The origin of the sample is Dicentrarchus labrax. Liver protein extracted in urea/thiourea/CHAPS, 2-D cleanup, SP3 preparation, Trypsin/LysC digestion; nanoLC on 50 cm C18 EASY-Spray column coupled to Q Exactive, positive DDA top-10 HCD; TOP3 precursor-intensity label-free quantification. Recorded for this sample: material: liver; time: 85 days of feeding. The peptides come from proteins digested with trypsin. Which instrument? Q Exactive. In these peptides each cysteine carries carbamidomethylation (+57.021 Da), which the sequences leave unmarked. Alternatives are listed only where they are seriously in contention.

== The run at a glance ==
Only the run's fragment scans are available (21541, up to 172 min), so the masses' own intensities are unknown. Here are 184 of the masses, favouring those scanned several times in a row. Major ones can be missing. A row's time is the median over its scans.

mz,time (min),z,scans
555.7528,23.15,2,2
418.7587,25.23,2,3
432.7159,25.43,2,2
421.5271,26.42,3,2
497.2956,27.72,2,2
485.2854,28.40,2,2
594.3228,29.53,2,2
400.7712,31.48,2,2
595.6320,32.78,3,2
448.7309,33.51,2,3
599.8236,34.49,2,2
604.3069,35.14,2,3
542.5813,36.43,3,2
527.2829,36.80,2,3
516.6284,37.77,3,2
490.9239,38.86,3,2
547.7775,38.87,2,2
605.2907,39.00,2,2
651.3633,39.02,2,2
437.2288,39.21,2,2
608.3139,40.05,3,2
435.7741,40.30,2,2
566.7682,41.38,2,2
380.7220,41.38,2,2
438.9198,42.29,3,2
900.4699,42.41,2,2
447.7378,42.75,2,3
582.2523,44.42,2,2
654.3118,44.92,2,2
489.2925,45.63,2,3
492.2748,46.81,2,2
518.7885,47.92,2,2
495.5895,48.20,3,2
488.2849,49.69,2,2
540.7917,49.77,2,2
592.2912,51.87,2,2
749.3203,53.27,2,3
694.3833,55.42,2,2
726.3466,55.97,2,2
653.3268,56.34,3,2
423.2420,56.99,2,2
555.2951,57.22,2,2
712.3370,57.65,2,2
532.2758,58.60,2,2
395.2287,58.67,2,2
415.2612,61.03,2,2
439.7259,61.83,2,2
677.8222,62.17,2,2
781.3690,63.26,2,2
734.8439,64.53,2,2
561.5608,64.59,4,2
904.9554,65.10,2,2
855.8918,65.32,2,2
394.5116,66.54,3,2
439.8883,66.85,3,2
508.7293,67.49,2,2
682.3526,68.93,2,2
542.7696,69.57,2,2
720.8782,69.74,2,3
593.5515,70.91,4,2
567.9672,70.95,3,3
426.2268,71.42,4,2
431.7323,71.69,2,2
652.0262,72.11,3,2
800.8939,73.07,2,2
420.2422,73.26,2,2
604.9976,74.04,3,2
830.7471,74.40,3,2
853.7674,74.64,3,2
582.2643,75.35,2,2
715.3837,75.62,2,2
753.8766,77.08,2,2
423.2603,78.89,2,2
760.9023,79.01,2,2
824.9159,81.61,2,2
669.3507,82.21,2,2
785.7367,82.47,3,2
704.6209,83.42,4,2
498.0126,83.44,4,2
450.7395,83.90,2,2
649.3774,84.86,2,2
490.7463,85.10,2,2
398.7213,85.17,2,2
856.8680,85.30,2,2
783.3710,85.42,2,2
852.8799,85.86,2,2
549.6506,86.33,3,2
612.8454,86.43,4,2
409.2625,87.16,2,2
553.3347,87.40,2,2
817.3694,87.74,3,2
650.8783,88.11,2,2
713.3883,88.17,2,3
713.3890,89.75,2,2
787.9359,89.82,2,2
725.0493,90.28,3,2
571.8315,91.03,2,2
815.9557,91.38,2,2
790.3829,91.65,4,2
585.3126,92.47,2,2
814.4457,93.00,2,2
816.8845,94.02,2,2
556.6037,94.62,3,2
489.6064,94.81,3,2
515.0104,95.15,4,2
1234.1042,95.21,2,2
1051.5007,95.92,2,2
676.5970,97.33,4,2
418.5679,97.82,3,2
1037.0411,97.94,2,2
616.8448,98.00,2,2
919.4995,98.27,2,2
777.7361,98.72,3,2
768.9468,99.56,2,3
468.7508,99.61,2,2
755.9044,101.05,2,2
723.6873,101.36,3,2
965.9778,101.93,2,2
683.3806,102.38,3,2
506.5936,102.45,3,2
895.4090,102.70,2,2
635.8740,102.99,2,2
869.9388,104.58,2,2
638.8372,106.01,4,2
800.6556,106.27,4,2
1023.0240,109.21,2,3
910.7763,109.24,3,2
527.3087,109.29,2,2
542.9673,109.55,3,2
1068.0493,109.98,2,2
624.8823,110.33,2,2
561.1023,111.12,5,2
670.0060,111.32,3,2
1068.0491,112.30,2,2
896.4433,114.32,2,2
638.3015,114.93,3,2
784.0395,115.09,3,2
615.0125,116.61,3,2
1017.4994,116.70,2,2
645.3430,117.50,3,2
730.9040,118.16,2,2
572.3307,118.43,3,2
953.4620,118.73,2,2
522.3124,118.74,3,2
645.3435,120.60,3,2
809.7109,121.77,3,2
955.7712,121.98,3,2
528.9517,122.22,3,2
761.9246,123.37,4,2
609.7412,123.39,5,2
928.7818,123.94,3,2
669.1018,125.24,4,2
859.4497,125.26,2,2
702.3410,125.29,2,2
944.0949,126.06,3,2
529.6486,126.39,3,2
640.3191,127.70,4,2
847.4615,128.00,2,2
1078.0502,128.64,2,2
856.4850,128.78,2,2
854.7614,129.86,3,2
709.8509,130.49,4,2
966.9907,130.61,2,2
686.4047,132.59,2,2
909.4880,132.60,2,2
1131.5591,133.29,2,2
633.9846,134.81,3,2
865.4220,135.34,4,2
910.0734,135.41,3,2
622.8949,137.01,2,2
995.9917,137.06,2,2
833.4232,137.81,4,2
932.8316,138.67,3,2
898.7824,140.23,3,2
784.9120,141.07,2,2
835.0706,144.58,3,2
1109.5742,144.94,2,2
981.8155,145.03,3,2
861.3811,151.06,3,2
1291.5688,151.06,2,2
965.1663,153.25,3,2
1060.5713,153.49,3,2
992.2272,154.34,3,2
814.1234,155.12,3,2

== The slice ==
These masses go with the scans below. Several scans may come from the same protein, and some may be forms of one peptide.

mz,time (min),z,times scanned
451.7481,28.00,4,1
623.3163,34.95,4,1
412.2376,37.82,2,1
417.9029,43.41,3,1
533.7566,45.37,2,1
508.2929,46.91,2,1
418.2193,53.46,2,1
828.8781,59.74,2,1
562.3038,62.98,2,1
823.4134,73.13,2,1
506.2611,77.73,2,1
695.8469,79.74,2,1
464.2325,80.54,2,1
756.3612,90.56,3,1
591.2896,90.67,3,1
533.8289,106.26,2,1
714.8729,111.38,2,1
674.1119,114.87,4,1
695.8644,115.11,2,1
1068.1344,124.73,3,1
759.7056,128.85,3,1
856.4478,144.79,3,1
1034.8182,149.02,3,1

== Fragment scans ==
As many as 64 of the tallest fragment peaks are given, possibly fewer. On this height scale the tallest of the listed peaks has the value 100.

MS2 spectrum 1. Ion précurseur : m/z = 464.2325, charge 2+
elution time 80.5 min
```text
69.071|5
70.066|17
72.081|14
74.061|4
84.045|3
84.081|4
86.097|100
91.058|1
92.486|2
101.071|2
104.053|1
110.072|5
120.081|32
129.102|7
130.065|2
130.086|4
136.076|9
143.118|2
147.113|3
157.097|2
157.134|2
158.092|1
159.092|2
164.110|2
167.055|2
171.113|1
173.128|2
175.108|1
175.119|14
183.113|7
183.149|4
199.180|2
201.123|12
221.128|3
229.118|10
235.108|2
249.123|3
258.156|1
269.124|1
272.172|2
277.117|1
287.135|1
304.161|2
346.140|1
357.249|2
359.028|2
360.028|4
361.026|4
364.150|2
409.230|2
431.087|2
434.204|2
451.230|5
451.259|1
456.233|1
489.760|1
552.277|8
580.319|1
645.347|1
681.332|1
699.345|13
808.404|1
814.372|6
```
Peak annotations:
ion	m/z
Imm-T	74.061
Imm-E-H2O	84.045
Imm-L/I	86.097
Imm-F	120.081
y1-NH3	158.092
y1	175.119
a2	201.123
internal FT-CO	221.128
b2	229.118
internal FT	249.123
internal FE	277.117
y2-NH3	287.135
y2	304.161
internal DFT-H2O	346.140
internal DFT	364.150
y3-NH3	434.204
y3	451.230
y4	552.277
y5-H2O	681.332
y5	699.345
y6	814.372
Likeliest peptide: IDFTFER [0.99]

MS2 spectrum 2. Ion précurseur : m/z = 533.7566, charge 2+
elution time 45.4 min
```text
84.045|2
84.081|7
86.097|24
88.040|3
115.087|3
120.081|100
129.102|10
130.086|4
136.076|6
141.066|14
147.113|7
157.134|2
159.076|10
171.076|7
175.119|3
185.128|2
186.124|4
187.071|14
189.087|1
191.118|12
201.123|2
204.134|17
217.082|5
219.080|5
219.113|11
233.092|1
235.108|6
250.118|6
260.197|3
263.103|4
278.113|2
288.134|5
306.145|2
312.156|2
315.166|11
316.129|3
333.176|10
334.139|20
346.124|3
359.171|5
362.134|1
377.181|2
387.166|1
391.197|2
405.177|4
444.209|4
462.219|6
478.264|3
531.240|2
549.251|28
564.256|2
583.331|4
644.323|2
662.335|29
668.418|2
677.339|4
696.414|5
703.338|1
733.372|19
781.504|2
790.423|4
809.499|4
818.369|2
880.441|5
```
Peak annotations:
ion	m/z
Imm-E-H2O	84.045
Imm-K-NH3	84.081
Imm-L/I	86.097
Imm-D	88.040
Imm-F	120.081
y1-H2O	129.102
y1-NH3	130.086
y1	147.113
internal AL-CO	157.134
a2	159.076
internal AL	185.128
y2-H2O	186.124
b2	187.071
internal SE-CO	189.087
internal FA-CO	191.118
internal LS	201.123
y2	204.134
internal SE	217.082
internal FA	219.113
internal DF-CO	235.108
internal DF	263.103
a3	306.145
y3-H2O	315.166
b3-H2O	316.129
y3	333.176
b3	334.139
internal SEE	346.124
a4	377.181
b4-H2O	387.166
b4	405.177
y4-H2O	444.209
y4	462.219
y5-H2O	531.240
y5	549.251
y6-H2O	644.323
y6	662.335
y7	733.372
y8	880.441
Likeliest peptide: ADFALSEEGK [0.99]

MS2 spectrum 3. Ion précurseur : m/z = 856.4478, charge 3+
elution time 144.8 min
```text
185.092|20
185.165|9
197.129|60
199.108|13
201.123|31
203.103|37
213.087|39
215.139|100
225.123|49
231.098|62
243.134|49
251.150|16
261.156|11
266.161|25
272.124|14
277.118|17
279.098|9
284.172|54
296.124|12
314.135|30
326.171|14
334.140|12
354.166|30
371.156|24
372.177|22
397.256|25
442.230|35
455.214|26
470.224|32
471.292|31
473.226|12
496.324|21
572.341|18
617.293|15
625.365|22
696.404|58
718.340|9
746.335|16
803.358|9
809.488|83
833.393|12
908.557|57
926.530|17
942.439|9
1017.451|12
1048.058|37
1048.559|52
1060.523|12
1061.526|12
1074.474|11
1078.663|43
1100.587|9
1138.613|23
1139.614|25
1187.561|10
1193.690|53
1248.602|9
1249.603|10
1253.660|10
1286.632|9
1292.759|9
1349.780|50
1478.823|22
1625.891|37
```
Peak annotations:
ion	m/z
internal TP	199.108
internal ET-CO	203.103
internal ET-H2O	213.087
a2	215.139
b2-H2O	225.123
internal ET	231.098
b2	243.134
internal LH	251.150
y2-H2O	266.161
internal DGV	272.124
internal FE	277.118
y2	284.172
internal PTD-H2O	296.124
internal PTD	314.135
internal FEG	334.140
b3-H2O	354.166
internal PTDG	371.156
b3	372.177
y3	397.256
b4-H2O	455.214
internal PTDGV	470.224
b4	473.226
y4	496.324
internal PTDGVF	617.293
y5	625.365
y6	696.404
y7	809.488
y8	908.557
b9	942.439
y20^2+	1048.058
y20^2+ 13C	1048.559
y10	1078.663
y11	1193.690
y12	1292.759
y13	1349.780
y14	1478.823
y15	1625.891
Likeliest peptide: ELETPTDGVFEGVDGLVLAEVLHK [0.99]
Further peaks fit a co-eluting peptide: SLLESDLTQLLVNPDGPTVTPLNK, 3+, precursor 855.47. Ions: b2 201.123, y2 261.156, y4 471.292, y5 572.341, y9 926.530, b10 1100.587, y11 1138.613

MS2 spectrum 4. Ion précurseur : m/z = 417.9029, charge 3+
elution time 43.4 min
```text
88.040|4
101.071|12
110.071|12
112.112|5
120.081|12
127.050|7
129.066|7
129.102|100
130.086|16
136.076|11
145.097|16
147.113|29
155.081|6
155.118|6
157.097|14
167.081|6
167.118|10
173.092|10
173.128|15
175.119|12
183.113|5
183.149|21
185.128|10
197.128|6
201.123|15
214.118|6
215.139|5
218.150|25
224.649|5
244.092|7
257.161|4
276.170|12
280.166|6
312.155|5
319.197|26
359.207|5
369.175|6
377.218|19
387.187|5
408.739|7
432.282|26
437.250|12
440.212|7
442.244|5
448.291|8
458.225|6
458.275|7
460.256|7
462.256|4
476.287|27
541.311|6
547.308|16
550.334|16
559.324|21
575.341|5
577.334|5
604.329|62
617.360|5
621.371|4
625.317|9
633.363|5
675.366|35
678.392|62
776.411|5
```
Peak annotations:
ion	m/z
Imm-D	88.040
internal AG-CO	101.071
Imm-F	120.081
internal AG	129.066
y1-H2O	129.102
y1-NH3	130.086
internal TA-CO	145.097
y1	147.113
internal TA-H2O	155.081
internal TA	173.092
internal LT-H2O	197.128
y2-NH3	201.123
internal LT	215.139
y2	218.150
internal AGD	244.092
b2	276.170
b5-H2O^2+	280.166
y3	319.197
b3-H2O	359.207
b3	377.218
internal GDLT	387.187
y4	432.282
a4	448.291
b4-H2O	458.275
b4	476.287
y5	547.308
b5-H2O	559.324
b5	577.334
y6	604.329
y7	675.366
y8	776.411
Likeliest peptide: KFTVTAGDLTAK [0.99]

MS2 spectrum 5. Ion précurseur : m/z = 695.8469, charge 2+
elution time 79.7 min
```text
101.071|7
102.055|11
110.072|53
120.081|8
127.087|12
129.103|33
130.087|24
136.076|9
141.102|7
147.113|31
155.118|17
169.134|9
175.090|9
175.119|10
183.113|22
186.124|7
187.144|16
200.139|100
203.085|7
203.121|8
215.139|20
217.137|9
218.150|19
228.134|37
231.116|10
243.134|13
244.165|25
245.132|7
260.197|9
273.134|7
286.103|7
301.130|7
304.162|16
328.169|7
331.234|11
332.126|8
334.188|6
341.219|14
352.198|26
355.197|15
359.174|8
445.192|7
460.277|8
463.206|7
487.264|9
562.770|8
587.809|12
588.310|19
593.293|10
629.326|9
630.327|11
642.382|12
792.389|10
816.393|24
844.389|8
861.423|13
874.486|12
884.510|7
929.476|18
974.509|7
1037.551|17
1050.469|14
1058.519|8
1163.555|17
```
Peak annotations:
ion	m/z
Imm-Q	101.071
Imm-E	102.055
y1-H2O	129.103
y1-NH3	130.087
Imm-Y	136.076
y1	147.113
a2	200.139
b2	228.134
y2	244.165
b3	341.219
y3-H2O	355.197
y5	593.293
y7	792.389
y9	1050.469
y10	1163.555
Likeliest peptide: NILEEAQGYEPK [0.99]

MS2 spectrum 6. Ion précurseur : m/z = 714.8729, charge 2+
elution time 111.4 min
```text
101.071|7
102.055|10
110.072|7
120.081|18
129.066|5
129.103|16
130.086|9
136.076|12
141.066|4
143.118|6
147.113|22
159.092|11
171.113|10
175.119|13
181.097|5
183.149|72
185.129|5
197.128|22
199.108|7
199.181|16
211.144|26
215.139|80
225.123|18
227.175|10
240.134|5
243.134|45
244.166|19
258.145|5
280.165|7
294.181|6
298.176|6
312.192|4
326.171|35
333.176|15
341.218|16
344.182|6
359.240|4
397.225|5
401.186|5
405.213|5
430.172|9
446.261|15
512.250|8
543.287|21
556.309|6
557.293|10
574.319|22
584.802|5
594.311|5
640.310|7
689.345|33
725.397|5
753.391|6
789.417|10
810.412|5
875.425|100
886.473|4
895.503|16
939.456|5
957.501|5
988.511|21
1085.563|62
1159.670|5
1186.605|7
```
Peak annotations:
ion	m/z
Imm-Q	101.071
a1	102.055
y1-H2O	129.103
y1-NH3	130.086
internal LG-CO	143.118
y1	147.113
Imm-W	159.092
internal LG	171.113
internal TP-H2O	181.097
internal PI-CO	183.149
internal TP	199.108
internal PI	211.144
a2	215.139
b2-H2O	225.123
b2	243.134
y2-H2O	258.145
internal LTP-H2O	294.181
internal LTP	312.192
b3-H2O	326.171
y3	333.176
b3	344.182
internal PIW	397.225
internal WDQ	430.172
y4	446.261
internal PIWD	512.250
y9^2+	543.287
y5-H2O	556.309
y5-NH3	557.293
y5	574.319
y10-H2O^2+	584.802
internal PIWDQ	640.310
y6	689.345
internal PIWDQL	753.391
y7	875.425
y8	988.511
y9	1085.563
y10	1186.605
Likeliest peptide: ELTPIWDQLGEK [0.99]

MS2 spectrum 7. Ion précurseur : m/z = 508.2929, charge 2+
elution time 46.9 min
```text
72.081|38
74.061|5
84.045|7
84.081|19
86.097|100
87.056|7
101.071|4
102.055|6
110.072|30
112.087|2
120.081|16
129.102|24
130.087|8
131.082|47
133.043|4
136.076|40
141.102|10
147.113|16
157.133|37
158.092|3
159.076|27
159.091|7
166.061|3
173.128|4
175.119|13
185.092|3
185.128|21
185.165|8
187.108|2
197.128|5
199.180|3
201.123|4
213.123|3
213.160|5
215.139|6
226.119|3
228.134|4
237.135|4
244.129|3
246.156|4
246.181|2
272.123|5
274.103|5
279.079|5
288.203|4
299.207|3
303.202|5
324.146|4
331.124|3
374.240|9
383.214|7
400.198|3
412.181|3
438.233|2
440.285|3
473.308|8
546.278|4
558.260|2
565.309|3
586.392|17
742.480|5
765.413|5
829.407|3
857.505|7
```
Peak annotations:
ion	m/z
Imm-V	72.081
Imm-K-NH3	84.081
Imm-L/I	86.097
y1-H2O	129.102
y1-NH3	130.087
a2	131.082
y1	147.113
b2	159.076
internal VL-CO	185.165
internal VL	213.160
internal VAG	228.134
y2	246.181
internal DGV	272.123
b3	274.103
y3	303.202
b4	331.124
y4	374.240
b5-H2O	412.181
y5	473.308
y6	586.392
y8	742.480
y9	857.505
Likeliest peptide: SADGVLVAGVK [0.99]

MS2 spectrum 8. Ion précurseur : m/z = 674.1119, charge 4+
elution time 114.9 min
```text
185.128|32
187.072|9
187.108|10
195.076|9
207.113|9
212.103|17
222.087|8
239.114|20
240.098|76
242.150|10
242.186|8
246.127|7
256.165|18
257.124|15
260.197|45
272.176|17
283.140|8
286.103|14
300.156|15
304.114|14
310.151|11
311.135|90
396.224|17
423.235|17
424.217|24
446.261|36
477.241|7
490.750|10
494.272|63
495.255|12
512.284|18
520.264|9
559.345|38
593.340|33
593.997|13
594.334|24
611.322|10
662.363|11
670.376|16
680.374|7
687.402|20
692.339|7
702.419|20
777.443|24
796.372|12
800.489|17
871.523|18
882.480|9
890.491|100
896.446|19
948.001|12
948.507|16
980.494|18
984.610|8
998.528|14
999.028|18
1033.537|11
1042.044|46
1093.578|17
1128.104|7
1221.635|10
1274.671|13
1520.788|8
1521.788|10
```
Peak annotations:
ion	m/z
internal AL	185.128
internal GE	187.072
internal VS	187.108
b2-H2O	239.114
b2-NH3	240.098
internal LQ	242.150
y2-H2O	242.186
internal ALA	256.165
b2	257.124
y2	260.197
internal STD-H2O	286.103
internal LGE	300.156
internal STD	304.114
b3-H2O	310.151
b3-NH3	311.135
b4-H2O	423.235
b4-NH3	424.217
y4	446.261
b5-H2O	494.272
b5-NH3	495.255
b5	512.284
internal PEHR	520.264
y5	559.345
b6-H2O	593.340
y15^3+	593.997
y15^3+ 13C	594.334
y6-NH3	670.376
b7-H2O	680.374
y6	687.402
y13^2+	777.443
internal PEHRFE	796.372
y7	800.489
y8	871.523
y15^2+	890.491
b9-H2O	896.446
y16^2+	948.001
y16^2+ 13C	948.507
y9	984.610
y17^2+	998.528
y17^2+ 13C	999.028
y18-NH3^2+	1033.537
y18^2+	1042.044
y23-NH3^2+	1274.671
Likeliest peptide: QQALAVSTDPEHRFELALQLGELK [0.99]

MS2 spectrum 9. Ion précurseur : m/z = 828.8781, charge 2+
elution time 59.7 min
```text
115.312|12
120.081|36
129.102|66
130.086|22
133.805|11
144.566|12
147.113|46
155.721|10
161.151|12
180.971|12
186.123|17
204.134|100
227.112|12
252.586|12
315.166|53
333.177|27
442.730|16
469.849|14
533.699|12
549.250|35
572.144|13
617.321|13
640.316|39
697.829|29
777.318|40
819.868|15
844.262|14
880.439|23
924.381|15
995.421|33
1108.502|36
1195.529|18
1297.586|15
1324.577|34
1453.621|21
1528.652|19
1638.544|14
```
Compared with scan 2, this peptide measures about 590.24 Da heavier. The peaks in common include scan 2's y1, y2, y3, y5 and y8. Moved by the same mass: that scan's b2 to 777.318 (b7 here), b3 to 924.381 (b8 here), b4 to 995.421 (b9 here).
Peak annotations:
ion	m/z
Imm-F	120.081
y1-H2O	129.102
y1-NH3	130.086
y1	147.113
y2-H2O	186.123
y2	204.134
y3-H2O	315.166
y3	333.177
y5	549.250
y12^2+	640.316
y13^2+	697.829
b7	777.318
parent-H2O^2+	819.868
y8	880.439
b8	924.381
b9	995.421
b10	1108.502
b11	1195.529
b12	1324.577
b13	1453.621
Likeliest peptide: FDDGRADFALSEEGK [0.99]

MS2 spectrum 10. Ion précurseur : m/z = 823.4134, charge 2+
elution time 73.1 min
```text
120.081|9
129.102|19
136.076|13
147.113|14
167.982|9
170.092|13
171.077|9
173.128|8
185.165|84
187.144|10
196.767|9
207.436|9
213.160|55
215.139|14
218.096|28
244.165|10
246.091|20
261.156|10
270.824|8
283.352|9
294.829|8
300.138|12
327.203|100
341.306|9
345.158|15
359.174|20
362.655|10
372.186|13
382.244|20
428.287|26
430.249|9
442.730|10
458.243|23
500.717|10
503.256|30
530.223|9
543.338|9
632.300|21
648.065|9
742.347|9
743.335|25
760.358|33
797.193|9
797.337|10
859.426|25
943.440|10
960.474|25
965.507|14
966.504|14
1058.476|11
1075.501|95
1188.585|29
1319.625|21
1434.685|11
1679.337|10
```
Peak annotations:
ion	m/z
y1-H2O	129.102
y1	147.113
a2	185.165
b2	213.160
internal NM-CO	218.096
internal NM	246.091
y2	261.156
b3	327.203
internal VNM	345.158
internal NML	359.174
y3-NH3	372.186
a4	430.249
b4	458.243
y4	503.256
y5	632.300
y6-H2O	742.347
y6-NH3	743.335
y6	760.358
y7	859.426
y8-NH3	943.440
y8	960.474
y9-NH3	1058.476
y9	1075.501
y10	1188.585
y11	1319.625
Likeliest peptide: LVNMLDTVQENQNK [0.99]

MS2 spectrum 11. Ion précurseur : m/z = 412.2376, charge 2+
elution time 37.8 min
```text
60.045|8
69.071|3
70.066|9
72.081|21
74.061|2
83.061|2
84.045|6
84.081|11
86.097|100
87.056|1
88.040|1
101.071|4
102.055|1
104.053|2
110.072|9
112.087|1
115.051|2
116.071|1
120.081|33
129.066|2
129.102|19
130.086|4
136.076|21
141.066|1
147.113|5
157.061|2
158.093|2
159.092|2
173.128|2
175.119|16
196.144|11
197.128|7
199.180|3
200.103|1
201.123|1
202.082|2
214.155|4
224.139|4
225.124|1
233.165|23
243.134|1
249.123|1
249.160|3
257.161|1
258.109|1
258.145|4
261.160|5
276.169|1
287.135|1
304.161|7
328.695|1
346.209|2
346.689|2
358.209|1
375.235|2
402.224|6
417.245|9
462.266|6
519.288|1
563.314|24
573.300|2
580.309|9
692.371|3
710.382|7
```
Peak annotations:
ion	m/z
Imm-S	60.045
Imm-T	74.061
Imm-L/I	86.097
Imm-R-NH3	112.087
Imm-F	120.081
y1-NH3	158.093
internal SI-CO	173.128
y1	175.119
internal SI	201.123
a2	233.165
internal FT	249.123
b2	261.160
y6-H2O^2+	346.689
y3-NH3	358.209
y3	375.235
y4	462.266
y5	563.314
y6-H2O	692.371
y6	710.382
Likeliest peptide: IFTSSIR [0.98]

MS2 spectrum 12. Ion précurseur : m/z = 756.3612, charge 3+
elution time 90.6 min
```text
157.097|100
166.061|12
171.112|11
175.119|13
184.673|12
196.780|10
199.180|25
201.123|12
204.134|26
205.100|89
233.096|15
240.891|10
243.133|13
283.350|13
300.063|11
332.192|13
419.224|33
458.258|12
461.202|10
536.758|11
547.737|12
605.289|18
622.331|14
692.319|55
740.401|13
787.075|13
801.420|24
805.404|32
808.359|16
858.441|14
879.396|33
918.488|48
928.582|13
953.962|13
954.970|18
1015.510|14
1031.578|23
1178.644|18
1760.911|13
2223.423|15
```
Peak annotations:
ion	m/z
internal IS	201.123
y2	204.134
a2	205.100
b2	233.096
y4	332.192
y5	419.224
y7	605.289
y8	692.319
y9	805.404
y10	918.488
y18^2+	953.962
y11	1031.578
y12	1178.644
Likeliest peptide: TMQSEFNNHFILISGESGAGK [0.99]

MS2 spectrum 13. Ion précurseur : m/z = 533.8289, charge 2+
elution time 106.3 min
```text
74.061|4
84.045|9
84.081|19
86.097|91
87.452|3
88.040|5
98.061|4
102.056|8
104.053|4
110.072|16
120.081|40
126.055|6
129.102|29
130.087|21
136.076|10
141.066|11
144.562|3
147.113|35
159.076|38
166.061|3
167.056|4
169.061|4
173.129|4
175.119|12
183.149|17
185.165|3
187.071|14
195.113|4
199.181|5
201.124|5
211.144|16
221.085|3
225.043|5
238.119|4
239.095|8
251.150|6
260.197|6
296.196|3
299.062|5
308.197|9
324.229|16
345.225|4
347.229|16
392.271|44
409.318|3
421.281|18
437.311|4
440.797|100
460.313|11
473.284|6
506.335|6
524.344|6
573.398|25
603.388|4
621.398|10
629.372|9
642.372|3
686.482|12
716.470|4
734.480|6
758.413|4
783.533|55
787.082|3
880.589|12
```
Peak annotations:
ion	m/z
Imm-K-NH3	84.081
Imm-L/I	86.097
a1	88.040
y1-H2O	129.102
y1-NH3	130.087
y1	147.113
a2	159.076
b2-H2O	169.061
internal IS-CO	173.129
internal PI-CO	183.149
b2	187.071
internal PP	195.113
internal IS	201.124
internal PI	211.144
y2	260.197
internal PPI	308.197
internal PIL	324.229
y3	347.229
y7^2+	392.271
internal PPIL	421.281
internal PILI	437.311
y8^2+	440.797
y4	460.313
internal PILIS	524.344
y5	573.398
internal PPILIS	621.398
y6	686.482
y7	783.533
y8	880.589
Likeliest peptide: DAPPILISLK [0.99]

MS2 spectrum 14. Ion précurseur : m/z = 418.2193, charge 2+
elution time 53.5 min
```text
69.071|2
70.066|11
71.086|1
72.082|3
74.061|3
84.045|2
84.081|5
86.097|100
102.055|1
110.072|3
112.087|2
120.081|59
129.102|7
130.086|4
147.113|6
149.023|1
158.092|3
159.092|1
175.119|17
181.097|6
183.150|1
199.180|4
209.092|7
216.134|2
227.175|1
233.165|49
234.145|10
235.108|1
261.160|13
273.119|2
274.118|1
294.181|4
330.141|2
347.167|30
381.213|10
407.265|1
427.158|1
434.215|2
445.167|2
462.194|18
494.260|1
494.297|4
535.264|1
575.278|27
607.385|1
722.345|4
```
Peak annotations:
ion	m/z
Imm-L/I	86.097
Imm-R-NH3	112.087
Imm-F	120.081
y1-NH3	158.092
y1	175.119
a2	233.165
b2	261.160
y2-NH3	273.119
y3-NH3	330.141
y3	347.167
y4-NH3	445.167
y4	462.194
y5	575.278
y6	722.345
Likeliest peptide: LFIDGDR [0.99]

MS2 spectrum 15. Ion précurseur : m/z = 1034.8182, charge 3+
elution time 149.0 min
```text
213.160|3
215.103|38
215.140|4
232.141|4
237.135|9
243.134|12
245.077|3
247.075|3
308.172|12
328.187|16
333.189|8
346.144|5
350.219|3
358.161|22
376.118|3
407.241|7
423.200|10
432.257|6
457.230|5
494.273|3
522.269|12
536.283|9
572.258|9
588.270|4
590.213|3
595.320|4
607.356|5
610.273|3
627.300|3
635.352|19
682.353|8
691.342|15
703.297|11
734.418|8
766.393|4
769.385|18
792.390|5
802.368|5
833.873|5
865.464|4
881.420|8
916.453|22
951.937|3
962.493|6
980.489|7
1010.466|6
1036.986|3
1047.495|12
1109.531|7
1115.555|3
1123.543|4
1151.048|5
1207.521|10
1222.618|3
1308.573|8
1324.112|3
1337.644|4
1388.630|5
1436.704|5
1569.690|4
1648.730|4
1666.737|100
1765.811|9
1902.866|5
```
Peak annotations:
ion	m/z
internal VL	213.160
b2	215.103
internal LE-CO	215.140
y2	232.141
internal HV	237.135
internal LE	243.134
internal ED	245.077
internal DM	247.075
internal GIH	308.172
b3	328.187
y3	333.189
internal DMV	346.144
internal IHV	350.219
internal LED	358.161
internal EDM	376.118
internal GIHV	407.241
internal DGIH	423.200
y4	432.257
b4	457.230
b5	572.258
y5	595.320
y6	682.353
b6	703.297
y7	769.385
b7	802.368
y15^2+	833.873
y8	916.453
y17^2+	951.937
y19^2+	1036.986
y9	1047.495
y21^2+	1151.048
y10	1207.521
y11	1308.573
b12	1337.644
b13	1436.704
y14	1569.690
y15-H2O	1648.730
y15	1666.737
y16	1765.811
y17	1902.866
Likeliest peptide: DVLEDMVIDGIHVPGGFTCMFSSYVTGR [0.99]

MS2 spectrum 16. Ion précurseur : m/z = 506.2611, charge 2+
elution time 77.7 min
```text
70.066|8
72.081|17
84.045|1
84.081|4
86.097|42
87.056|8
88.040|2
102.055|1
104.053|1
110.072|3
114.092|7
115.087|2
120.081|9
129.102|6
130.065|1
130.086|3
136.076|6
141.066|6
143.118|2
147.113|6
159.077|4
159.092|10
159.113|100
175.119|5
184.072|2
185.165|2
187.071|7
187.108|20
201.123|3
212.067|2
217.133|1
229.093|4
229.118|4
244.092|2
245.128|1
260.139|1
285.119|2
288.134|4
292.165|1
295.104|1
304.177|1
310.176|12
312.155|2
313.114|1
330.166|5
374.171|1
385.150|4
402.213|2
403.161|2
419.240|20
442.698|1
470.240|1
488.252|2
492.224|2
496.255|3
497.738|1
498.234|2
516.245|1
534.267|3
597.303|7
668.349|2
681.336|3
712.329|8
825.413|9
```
Peak annotations:
ion	m/z
Imm-V	72.081
Imm-K-NH3	84.081
Imm-L/I	86.097
Imm-D	88.040
y1-H2O	129.102
y1-NH3	130.086
Imm-Y	136.076
y1	147.113
Imm-W	159.092
a2	159.113
b2	187.108
internal ID-CO	201.123
internal ID	229.118
internal TW-CO	260.139
internal TW	288.134
y2-H2O	292.165
y2	310.176
internal IDT-H2O	312.155
internal IDT	330.166
internal DTW-H2O	385.150
internal DTW	403.161
y3	496.255
internal IDTW	516.245
y4	597.303
y5	712.329
y6	825.413
Likeliest peptide: SVIDTWYK [0.99]

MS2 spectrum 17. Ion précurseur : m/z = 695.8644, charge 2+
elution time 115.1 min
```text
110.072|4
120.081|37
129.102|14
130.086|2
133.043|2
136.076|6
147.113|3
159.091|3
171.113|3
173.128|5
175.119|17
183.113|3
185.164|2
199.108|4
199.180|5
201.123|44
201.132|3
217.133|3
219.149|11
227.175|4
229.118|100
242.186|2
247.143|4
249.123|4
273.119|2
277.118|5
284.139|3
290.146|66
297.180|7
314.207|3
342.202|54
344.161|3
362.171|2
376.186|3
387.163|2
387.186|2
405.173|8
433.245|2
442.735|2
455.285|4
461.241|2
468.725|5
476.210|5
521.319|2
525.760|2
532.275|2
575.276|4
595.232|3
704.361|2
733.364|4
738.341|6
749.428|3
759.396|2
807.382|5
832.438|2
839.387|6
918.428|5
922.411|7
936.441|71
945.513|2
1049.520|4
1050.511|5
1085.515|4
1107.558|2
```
Peak annotations:
ion	m/z
Imm-Y	136.076
internal VA	171.113
y1	175.119
internal PT	199.108
internal LL-CO	199.180
a2	201.123
internal LL	227.175
b2	229.118
y2-NH3	273.119
y2	290.146
a3	314.207
b3	342.202
internal PTY-H2O	344.161
internal PTY	362.171
y3-H2O	387.163
y3	405.173
b4	455.285
internal PTYV	461.241
y8^2+	468.725
y4	476.210
internal PTYVA	532.275
y5	575.276
y6	738.341
y7	839.387
y8-H2O	918.428
y8	936.441
y9	1049.520
Likeliest peptide: DLLIPTYVAN[Deamidated]DR [0.99]

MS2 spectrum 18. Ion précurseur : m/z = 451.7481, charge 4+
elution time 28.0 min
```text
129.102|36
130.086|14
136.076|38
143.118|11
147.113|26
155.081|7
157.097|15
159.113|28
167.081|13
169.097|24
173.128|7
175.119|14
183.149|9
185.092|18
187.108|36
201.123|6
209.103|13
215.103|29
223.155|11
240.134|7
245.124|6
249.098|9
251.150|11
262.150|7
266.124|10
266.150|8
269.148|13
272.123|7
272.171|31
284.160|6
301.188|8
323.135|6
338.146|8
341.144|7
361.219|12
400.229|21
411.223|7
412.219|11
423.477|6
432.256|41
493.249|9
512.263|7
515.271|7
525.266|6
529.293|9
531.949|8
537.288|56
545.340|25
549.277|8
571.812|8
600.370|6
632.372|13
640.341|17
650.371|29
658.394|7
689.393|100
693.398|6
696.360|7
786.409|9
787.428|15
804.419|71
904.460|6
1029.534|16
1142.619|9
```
Peak annotations:
ion	m/z
y1	175.119
a2	183.149
internal PSV-H2O	266.150
y4^2+	269.148
y2	272.171
internal PSV	284.160
y3	400.229
internal PSVQ	412.219
y14^4+	423.477
internal QHIN	493.249
y8^2+	515.271
y13^3+	531.949
y4	537.288
internal PSVQH	549.277
y9^2+	571.812
y10^2+	640.341
y5	650.371
y6	787.428
y8	1029.534
y9	1142.619
Likeliest peptide: LPSVQHINQHIHQPR [0.99]

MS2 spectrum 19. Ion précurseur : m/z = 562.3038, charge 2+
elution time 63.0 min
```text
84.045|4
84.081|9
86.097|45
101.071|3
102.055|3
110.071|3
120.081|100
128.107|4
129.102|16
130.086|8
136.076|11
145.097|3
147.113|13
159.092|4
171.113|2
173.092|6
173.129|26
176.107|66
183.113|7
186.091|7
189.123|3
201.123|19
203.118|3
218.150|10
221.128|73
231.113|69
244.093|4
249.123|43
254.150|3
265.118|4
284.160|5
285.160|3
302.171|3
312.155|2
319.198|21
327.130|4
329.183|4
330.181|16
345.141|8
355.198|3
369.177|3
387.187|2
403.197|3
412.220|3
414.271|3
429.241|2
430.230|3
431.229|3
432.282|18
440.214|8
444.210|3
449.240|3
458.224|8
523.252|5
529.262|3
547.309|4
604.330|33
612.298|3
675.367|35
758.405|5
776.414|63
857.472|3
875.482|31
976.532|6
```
Relative to scan 4, the neutral mass is about 128.09 Da lighter. Shared peaks include scan 4's y1, y2, y3, y4, y5, y6, y7 and y8. Moved by the same mass: that scan's b3 to 249.123 (b2 here), b5 to 449.240 (b4 here).
Peak annotations:
ion	m/z
Imm-K-NH3	84.081
Imm-L/I	86.097
Imm-F	120.081
y1-H2O	129.102
y1-NH3	130.086
internal TA-CO	145.097
y1	147.113
internal TA	173.092
y2-NH3	201.123
y2	218.150
a2	221.128
b2-H2O	231.113
internal AGD	244.093
b2	249.123
y3-NH3	302.171
y3	319.198
y7-H2O^2+	329.183
b3-H2O	330.181
internal TAGD	345.141
internal GDLT	387.187
y4-H2O	414.271
y9-H2O^2+	429.241
b4-H2O	431.229
y4	432.282
b4	449.240
y5	547.309
y6	604.330
y7	675.367
y8-H2O	758.405
y8	776.414
y9-H2O	857.472
y9	875.482
y10	976.532
Likeliest peptide: FTVTAGDLTAK [0.99]

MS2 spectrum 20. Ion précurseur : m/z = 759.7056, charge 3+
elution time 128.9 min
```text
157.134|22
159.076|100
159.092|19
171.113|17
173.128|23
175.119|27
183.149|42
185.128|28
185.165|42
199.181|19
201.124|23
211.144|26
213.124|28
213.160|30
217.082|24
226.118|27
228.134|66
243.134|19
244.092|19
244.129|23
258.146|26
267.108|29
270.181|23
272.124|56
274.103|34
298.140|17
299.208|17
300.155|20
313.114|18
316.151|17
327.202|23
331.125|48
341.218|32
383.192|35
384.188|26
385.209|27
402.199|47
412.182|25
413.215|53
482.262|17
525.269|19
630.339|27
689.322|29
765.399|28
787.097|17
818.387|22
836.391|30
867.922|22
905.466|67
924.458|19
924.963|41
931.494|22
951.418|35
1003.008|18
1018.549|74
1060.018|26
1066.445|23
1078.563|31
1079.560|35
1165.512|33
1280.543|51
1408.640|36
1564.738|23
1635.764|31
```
Relative to scan 7, the neutral mass is about 1261.52 Da heavier. The peaks in common include scan 7's b2, b3 and b4. Shifted by that mass: that scan's y1 to 1408.640 (y11 here), y3 to 1564.738 (y13 here), y4 to 1635.764 (y14 here).
Peak annotations:
ion	m/z
b2	159.076
internal VAG	228.134
internal ADG	244.092
y2-H2O	258.146
internal GVL	270.181
internal DGV	272.124
b3	274.103
b4-H2O	313.114
internal VAGV	327.202
b4	331.125
internal LVAG	341.218
internal DGVL	385.209
b5-H2O	412.182
y3	413.215
b6-H2O	525.269
y5	689.322
y14^2+	818.387
y6	836.391
y15^2+	867.922
y16^2+	924.458
y16^2+ 13C	924.963
y7	951.418
y19^2+	1060.018
y8	1066.445
y9	1165.512
y10	1280.543
y11	1408.640
y13	1564.738
y14	1635.764
Likeliest peptide: SADGVLVAGVKDVDDFFEHEK [0.99]
Further peaks fit a co-eluting peptide: ALDTVLFGAPLMNR, 2+, precursor 759.41. Ions: y1 175.119, b2 185.128, b3 300.155, y5 630.339, y8 905.466, y9 1018.549

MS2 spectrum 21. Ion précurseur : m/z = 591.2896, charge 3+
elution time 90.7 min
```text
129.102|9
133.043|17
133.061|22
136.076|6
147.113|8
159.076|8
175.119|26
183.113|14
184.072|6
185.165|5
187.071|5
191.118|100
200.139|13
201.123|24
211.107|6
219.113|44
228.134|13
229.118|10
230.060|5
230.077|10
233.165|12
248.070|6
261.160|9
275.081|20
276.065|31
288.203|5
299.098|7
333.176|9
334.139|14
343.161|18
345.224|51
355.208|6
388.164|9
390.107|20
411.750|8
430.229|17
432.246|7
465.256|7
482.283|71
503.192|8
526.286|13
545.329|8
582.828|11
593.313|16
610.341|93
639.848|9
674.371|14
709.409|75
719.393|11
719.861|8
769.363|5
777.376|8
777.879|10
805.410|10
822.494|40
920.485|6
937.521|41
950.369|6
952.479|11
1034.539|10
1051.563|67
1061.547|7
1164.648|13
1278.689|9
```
Peak annotations:
ion	m/z
Imm-C(cam)	133.043
internal AD-CO	159.076
y1	175.119
internal AD	187.071
a2	191.118
internal NL-CO	200.139
internal DL-CO	201.123
b2	219.113
internal NL	228.134
internal DL	229.118
internal ND	230.077
internal DC-CO	248.070
internal CN	275.081
internal DC	276.065
y2	288.203
b3	334.139
internal LND	343.161
y3	345.224
y6^2+	355.208
internal CNL	388.164
internal DCN	390.107
y7^2+	411.750
y4-NH3	465.256
y4	482.283
internal DCNL	503.192
y9^2+	526.286
y10^2+	582.828
y5-NH3	593.313
y5	610.341
y11^2+	639.848
y6	709.409
y12^2+	719.861
y13^2+	777.376
y13^2+ 13C	777.879
y7	822.494
y8-NH3	920.485
y8	937.521
b8	950.369
y9-NH3	1034.539
y9	1051.563
y10	1164.648
y11	1278.689
Likeliest peptide: FADCNLNDLVQHGLR [0.99]

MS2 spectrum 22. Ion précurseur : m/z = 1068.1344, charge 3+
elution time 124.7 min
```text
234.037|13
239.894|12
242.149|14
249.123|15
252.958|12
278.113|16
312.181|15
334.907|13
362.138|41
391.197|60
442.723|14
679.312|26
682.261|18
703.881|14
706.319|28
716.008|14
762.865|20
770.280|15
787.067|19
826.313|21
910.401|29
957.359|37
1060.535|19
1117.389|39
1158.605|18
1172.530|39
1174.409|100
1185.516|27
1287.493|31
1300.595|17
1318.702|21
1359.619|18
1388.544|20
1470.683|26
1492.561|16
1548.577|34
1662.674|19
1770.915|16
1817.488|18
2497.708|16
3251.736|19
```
Peak annotations:
ion	m/z
internal GLA	242.149
internal QYV	391.197
b12^2+	679.312
y5	682.261
b14-NH3^2+	762.865
y7	826.313
b8	910.401
y8	957.359
y9	1117.389
b10	1172.530
y10	1174.409
y11	1287.493
b11	1300.595
y12	1388.544
b13	1470.683
y13	1548.577
Likeliest peptide: NDLNHSTQYVQGLALCTLGCMGSSEMCR [0.90]

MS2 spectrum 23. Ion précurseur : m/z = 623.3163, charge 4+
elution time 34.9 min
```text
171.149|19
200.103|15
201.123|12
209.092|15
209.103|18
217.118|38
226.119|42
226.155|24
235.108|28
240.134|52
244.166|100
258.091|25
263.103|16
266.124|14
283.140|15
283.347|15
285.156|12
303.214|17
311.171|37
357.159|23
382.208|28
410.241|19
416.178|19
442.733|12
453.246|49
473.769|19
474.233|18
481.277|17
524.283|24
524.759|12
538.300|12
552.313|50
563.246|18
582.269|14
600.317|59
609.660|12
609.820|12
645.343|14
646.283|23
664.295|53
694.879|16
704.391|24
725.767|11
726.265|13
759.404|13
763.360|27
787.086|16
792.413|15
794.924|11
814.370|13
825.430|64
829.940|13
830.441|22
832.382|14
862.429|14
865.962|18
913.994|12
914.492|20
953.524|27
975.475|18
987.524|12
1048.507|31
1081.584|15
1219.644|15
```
Peak annotations:
ion	m/z
y2-H2O	226.155
internal PAA	240.134
y2	244.166
b3-H2O	283.140
internal PAAA	311.171
internal PCV	357.159
b4	416.178
internal PAAAQV	538.300
b5	563.246
internal PQPCV	582.269
y5	600.317
y17^3+	609.660
y10^2+	609.820
y11^2+	645.343
b6-H2O	646.283
b6	664.295
y12^2+	694.879
b8-H2O	814.370
y7	825.430
y15^2+	829.940
y15^2+ 13C	830.441
b8	832.382
y17^2+	913.994
y17^2+ 13C	914.492
y8	953.524
y9	1081.584
Likeliest peptide: GDKDFTPAAAQVAHQKPQPCVPK [0.90]

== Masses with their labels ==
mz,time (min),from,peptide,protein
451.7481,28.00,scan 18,LPSVQHINQHIHQPR,DAP1
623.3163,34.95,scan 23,GDKDFTPAAAQVAHQKPQPCVPK,DAP1
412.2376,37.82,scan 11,IFTSSIR,pdia2
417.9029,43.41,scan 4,KFTVTAGDLTAK,pdia2
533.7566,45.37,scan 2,ADFALSEEGK,pdia2
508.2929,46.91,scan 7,SADGVLVAGVK,PX domain-containing protein (A0A8P4GFU0)
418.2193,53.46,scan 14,LFIDGDR,pdia2
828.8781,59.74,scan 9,FDDGRADFALSEEGK,pdia2
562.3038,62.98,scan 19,FTVTAGDLTAK,pdia2
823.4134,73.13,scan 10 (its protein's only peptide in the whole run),LVNMLDTVQENQNK,Caveolae associated protein 2b (A0A8C4HHH7) (rests on one peptide)
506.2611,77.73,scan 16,SVIDTWYK,Cystathionine beta-synthase (A0A8C4F3S7)
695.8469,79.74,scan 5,NILEEAQGYEPK,copb2
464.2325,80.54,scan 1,IDFTFER,ap1g1
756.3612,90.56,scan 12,TMQSEFNNHFILISGESGAGK,myo1hb
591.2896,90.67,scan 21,FADCNLNDLVQHGLR,psma1
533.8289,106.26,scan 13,DAPPILISLK,coro1a
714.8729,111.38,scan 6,ELTPIWDQLGEK,pdia2
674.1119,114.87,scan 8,QQALAVSTDPEHRFELALQLGELK,copb2
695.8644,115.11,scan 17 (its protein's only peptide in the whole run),DLLIPTYVAN[Deamidated]DR,EXPERA domain-containing protein (A0A8P4KEX0) (rests on one peptide)
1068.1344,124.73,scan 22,NDLNHSTQYVQGLALCTLGCMGSSEMCR,ap1g1
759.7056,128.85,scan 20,SADGVLVAGVKDVDDFFEHEK,PX domain-containing protein (A0A8P4GFU0)
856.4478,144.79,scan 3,ELETPTDGVFEGVDGLVLAEVLHK,Thymidine phosphorylase (A0A8P4GJB3)
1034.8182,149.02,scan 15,DVLEDMVIDGIHVPGGFTCMFSSYVTGR,Cholesterol 24-hydroxylase (A0A8C4HU88)

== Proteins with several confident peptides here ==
- Scans 1 and 22: 2 peptides of AP-1 complex subunit gamma (ap1g1, A0A8C4HCM4). These scans cover residues 109-136 and 717-723 of its 822 residues.
- Scans 2, 4, 6, 9, 11, 14 and 19: 7 peptides of Protein disulfide-isomerase (pdia2, A0A8C4IP19). These scans cover residues 152-158, 257-271, 300-306, 376-387 and 452-463 of its 606 residues.
- Scans 5 and 8: 2 peptides of Coatomer subunit beta' (copb2, A0A8C4EJ59). These scans cover residues 632-655 and 835-846 of its 931 residues.
- Scans 7 and 20: 2 peptides of PX domain-containing protein (A0A8P4GFU0). These scans cover residues 466-486 of its 678 residues.
- Scans 18 and 23: 2 peptides of Death-associated protein (DAP1, E6ZIF3). These scans cover residues 67-104 of its 105 residues.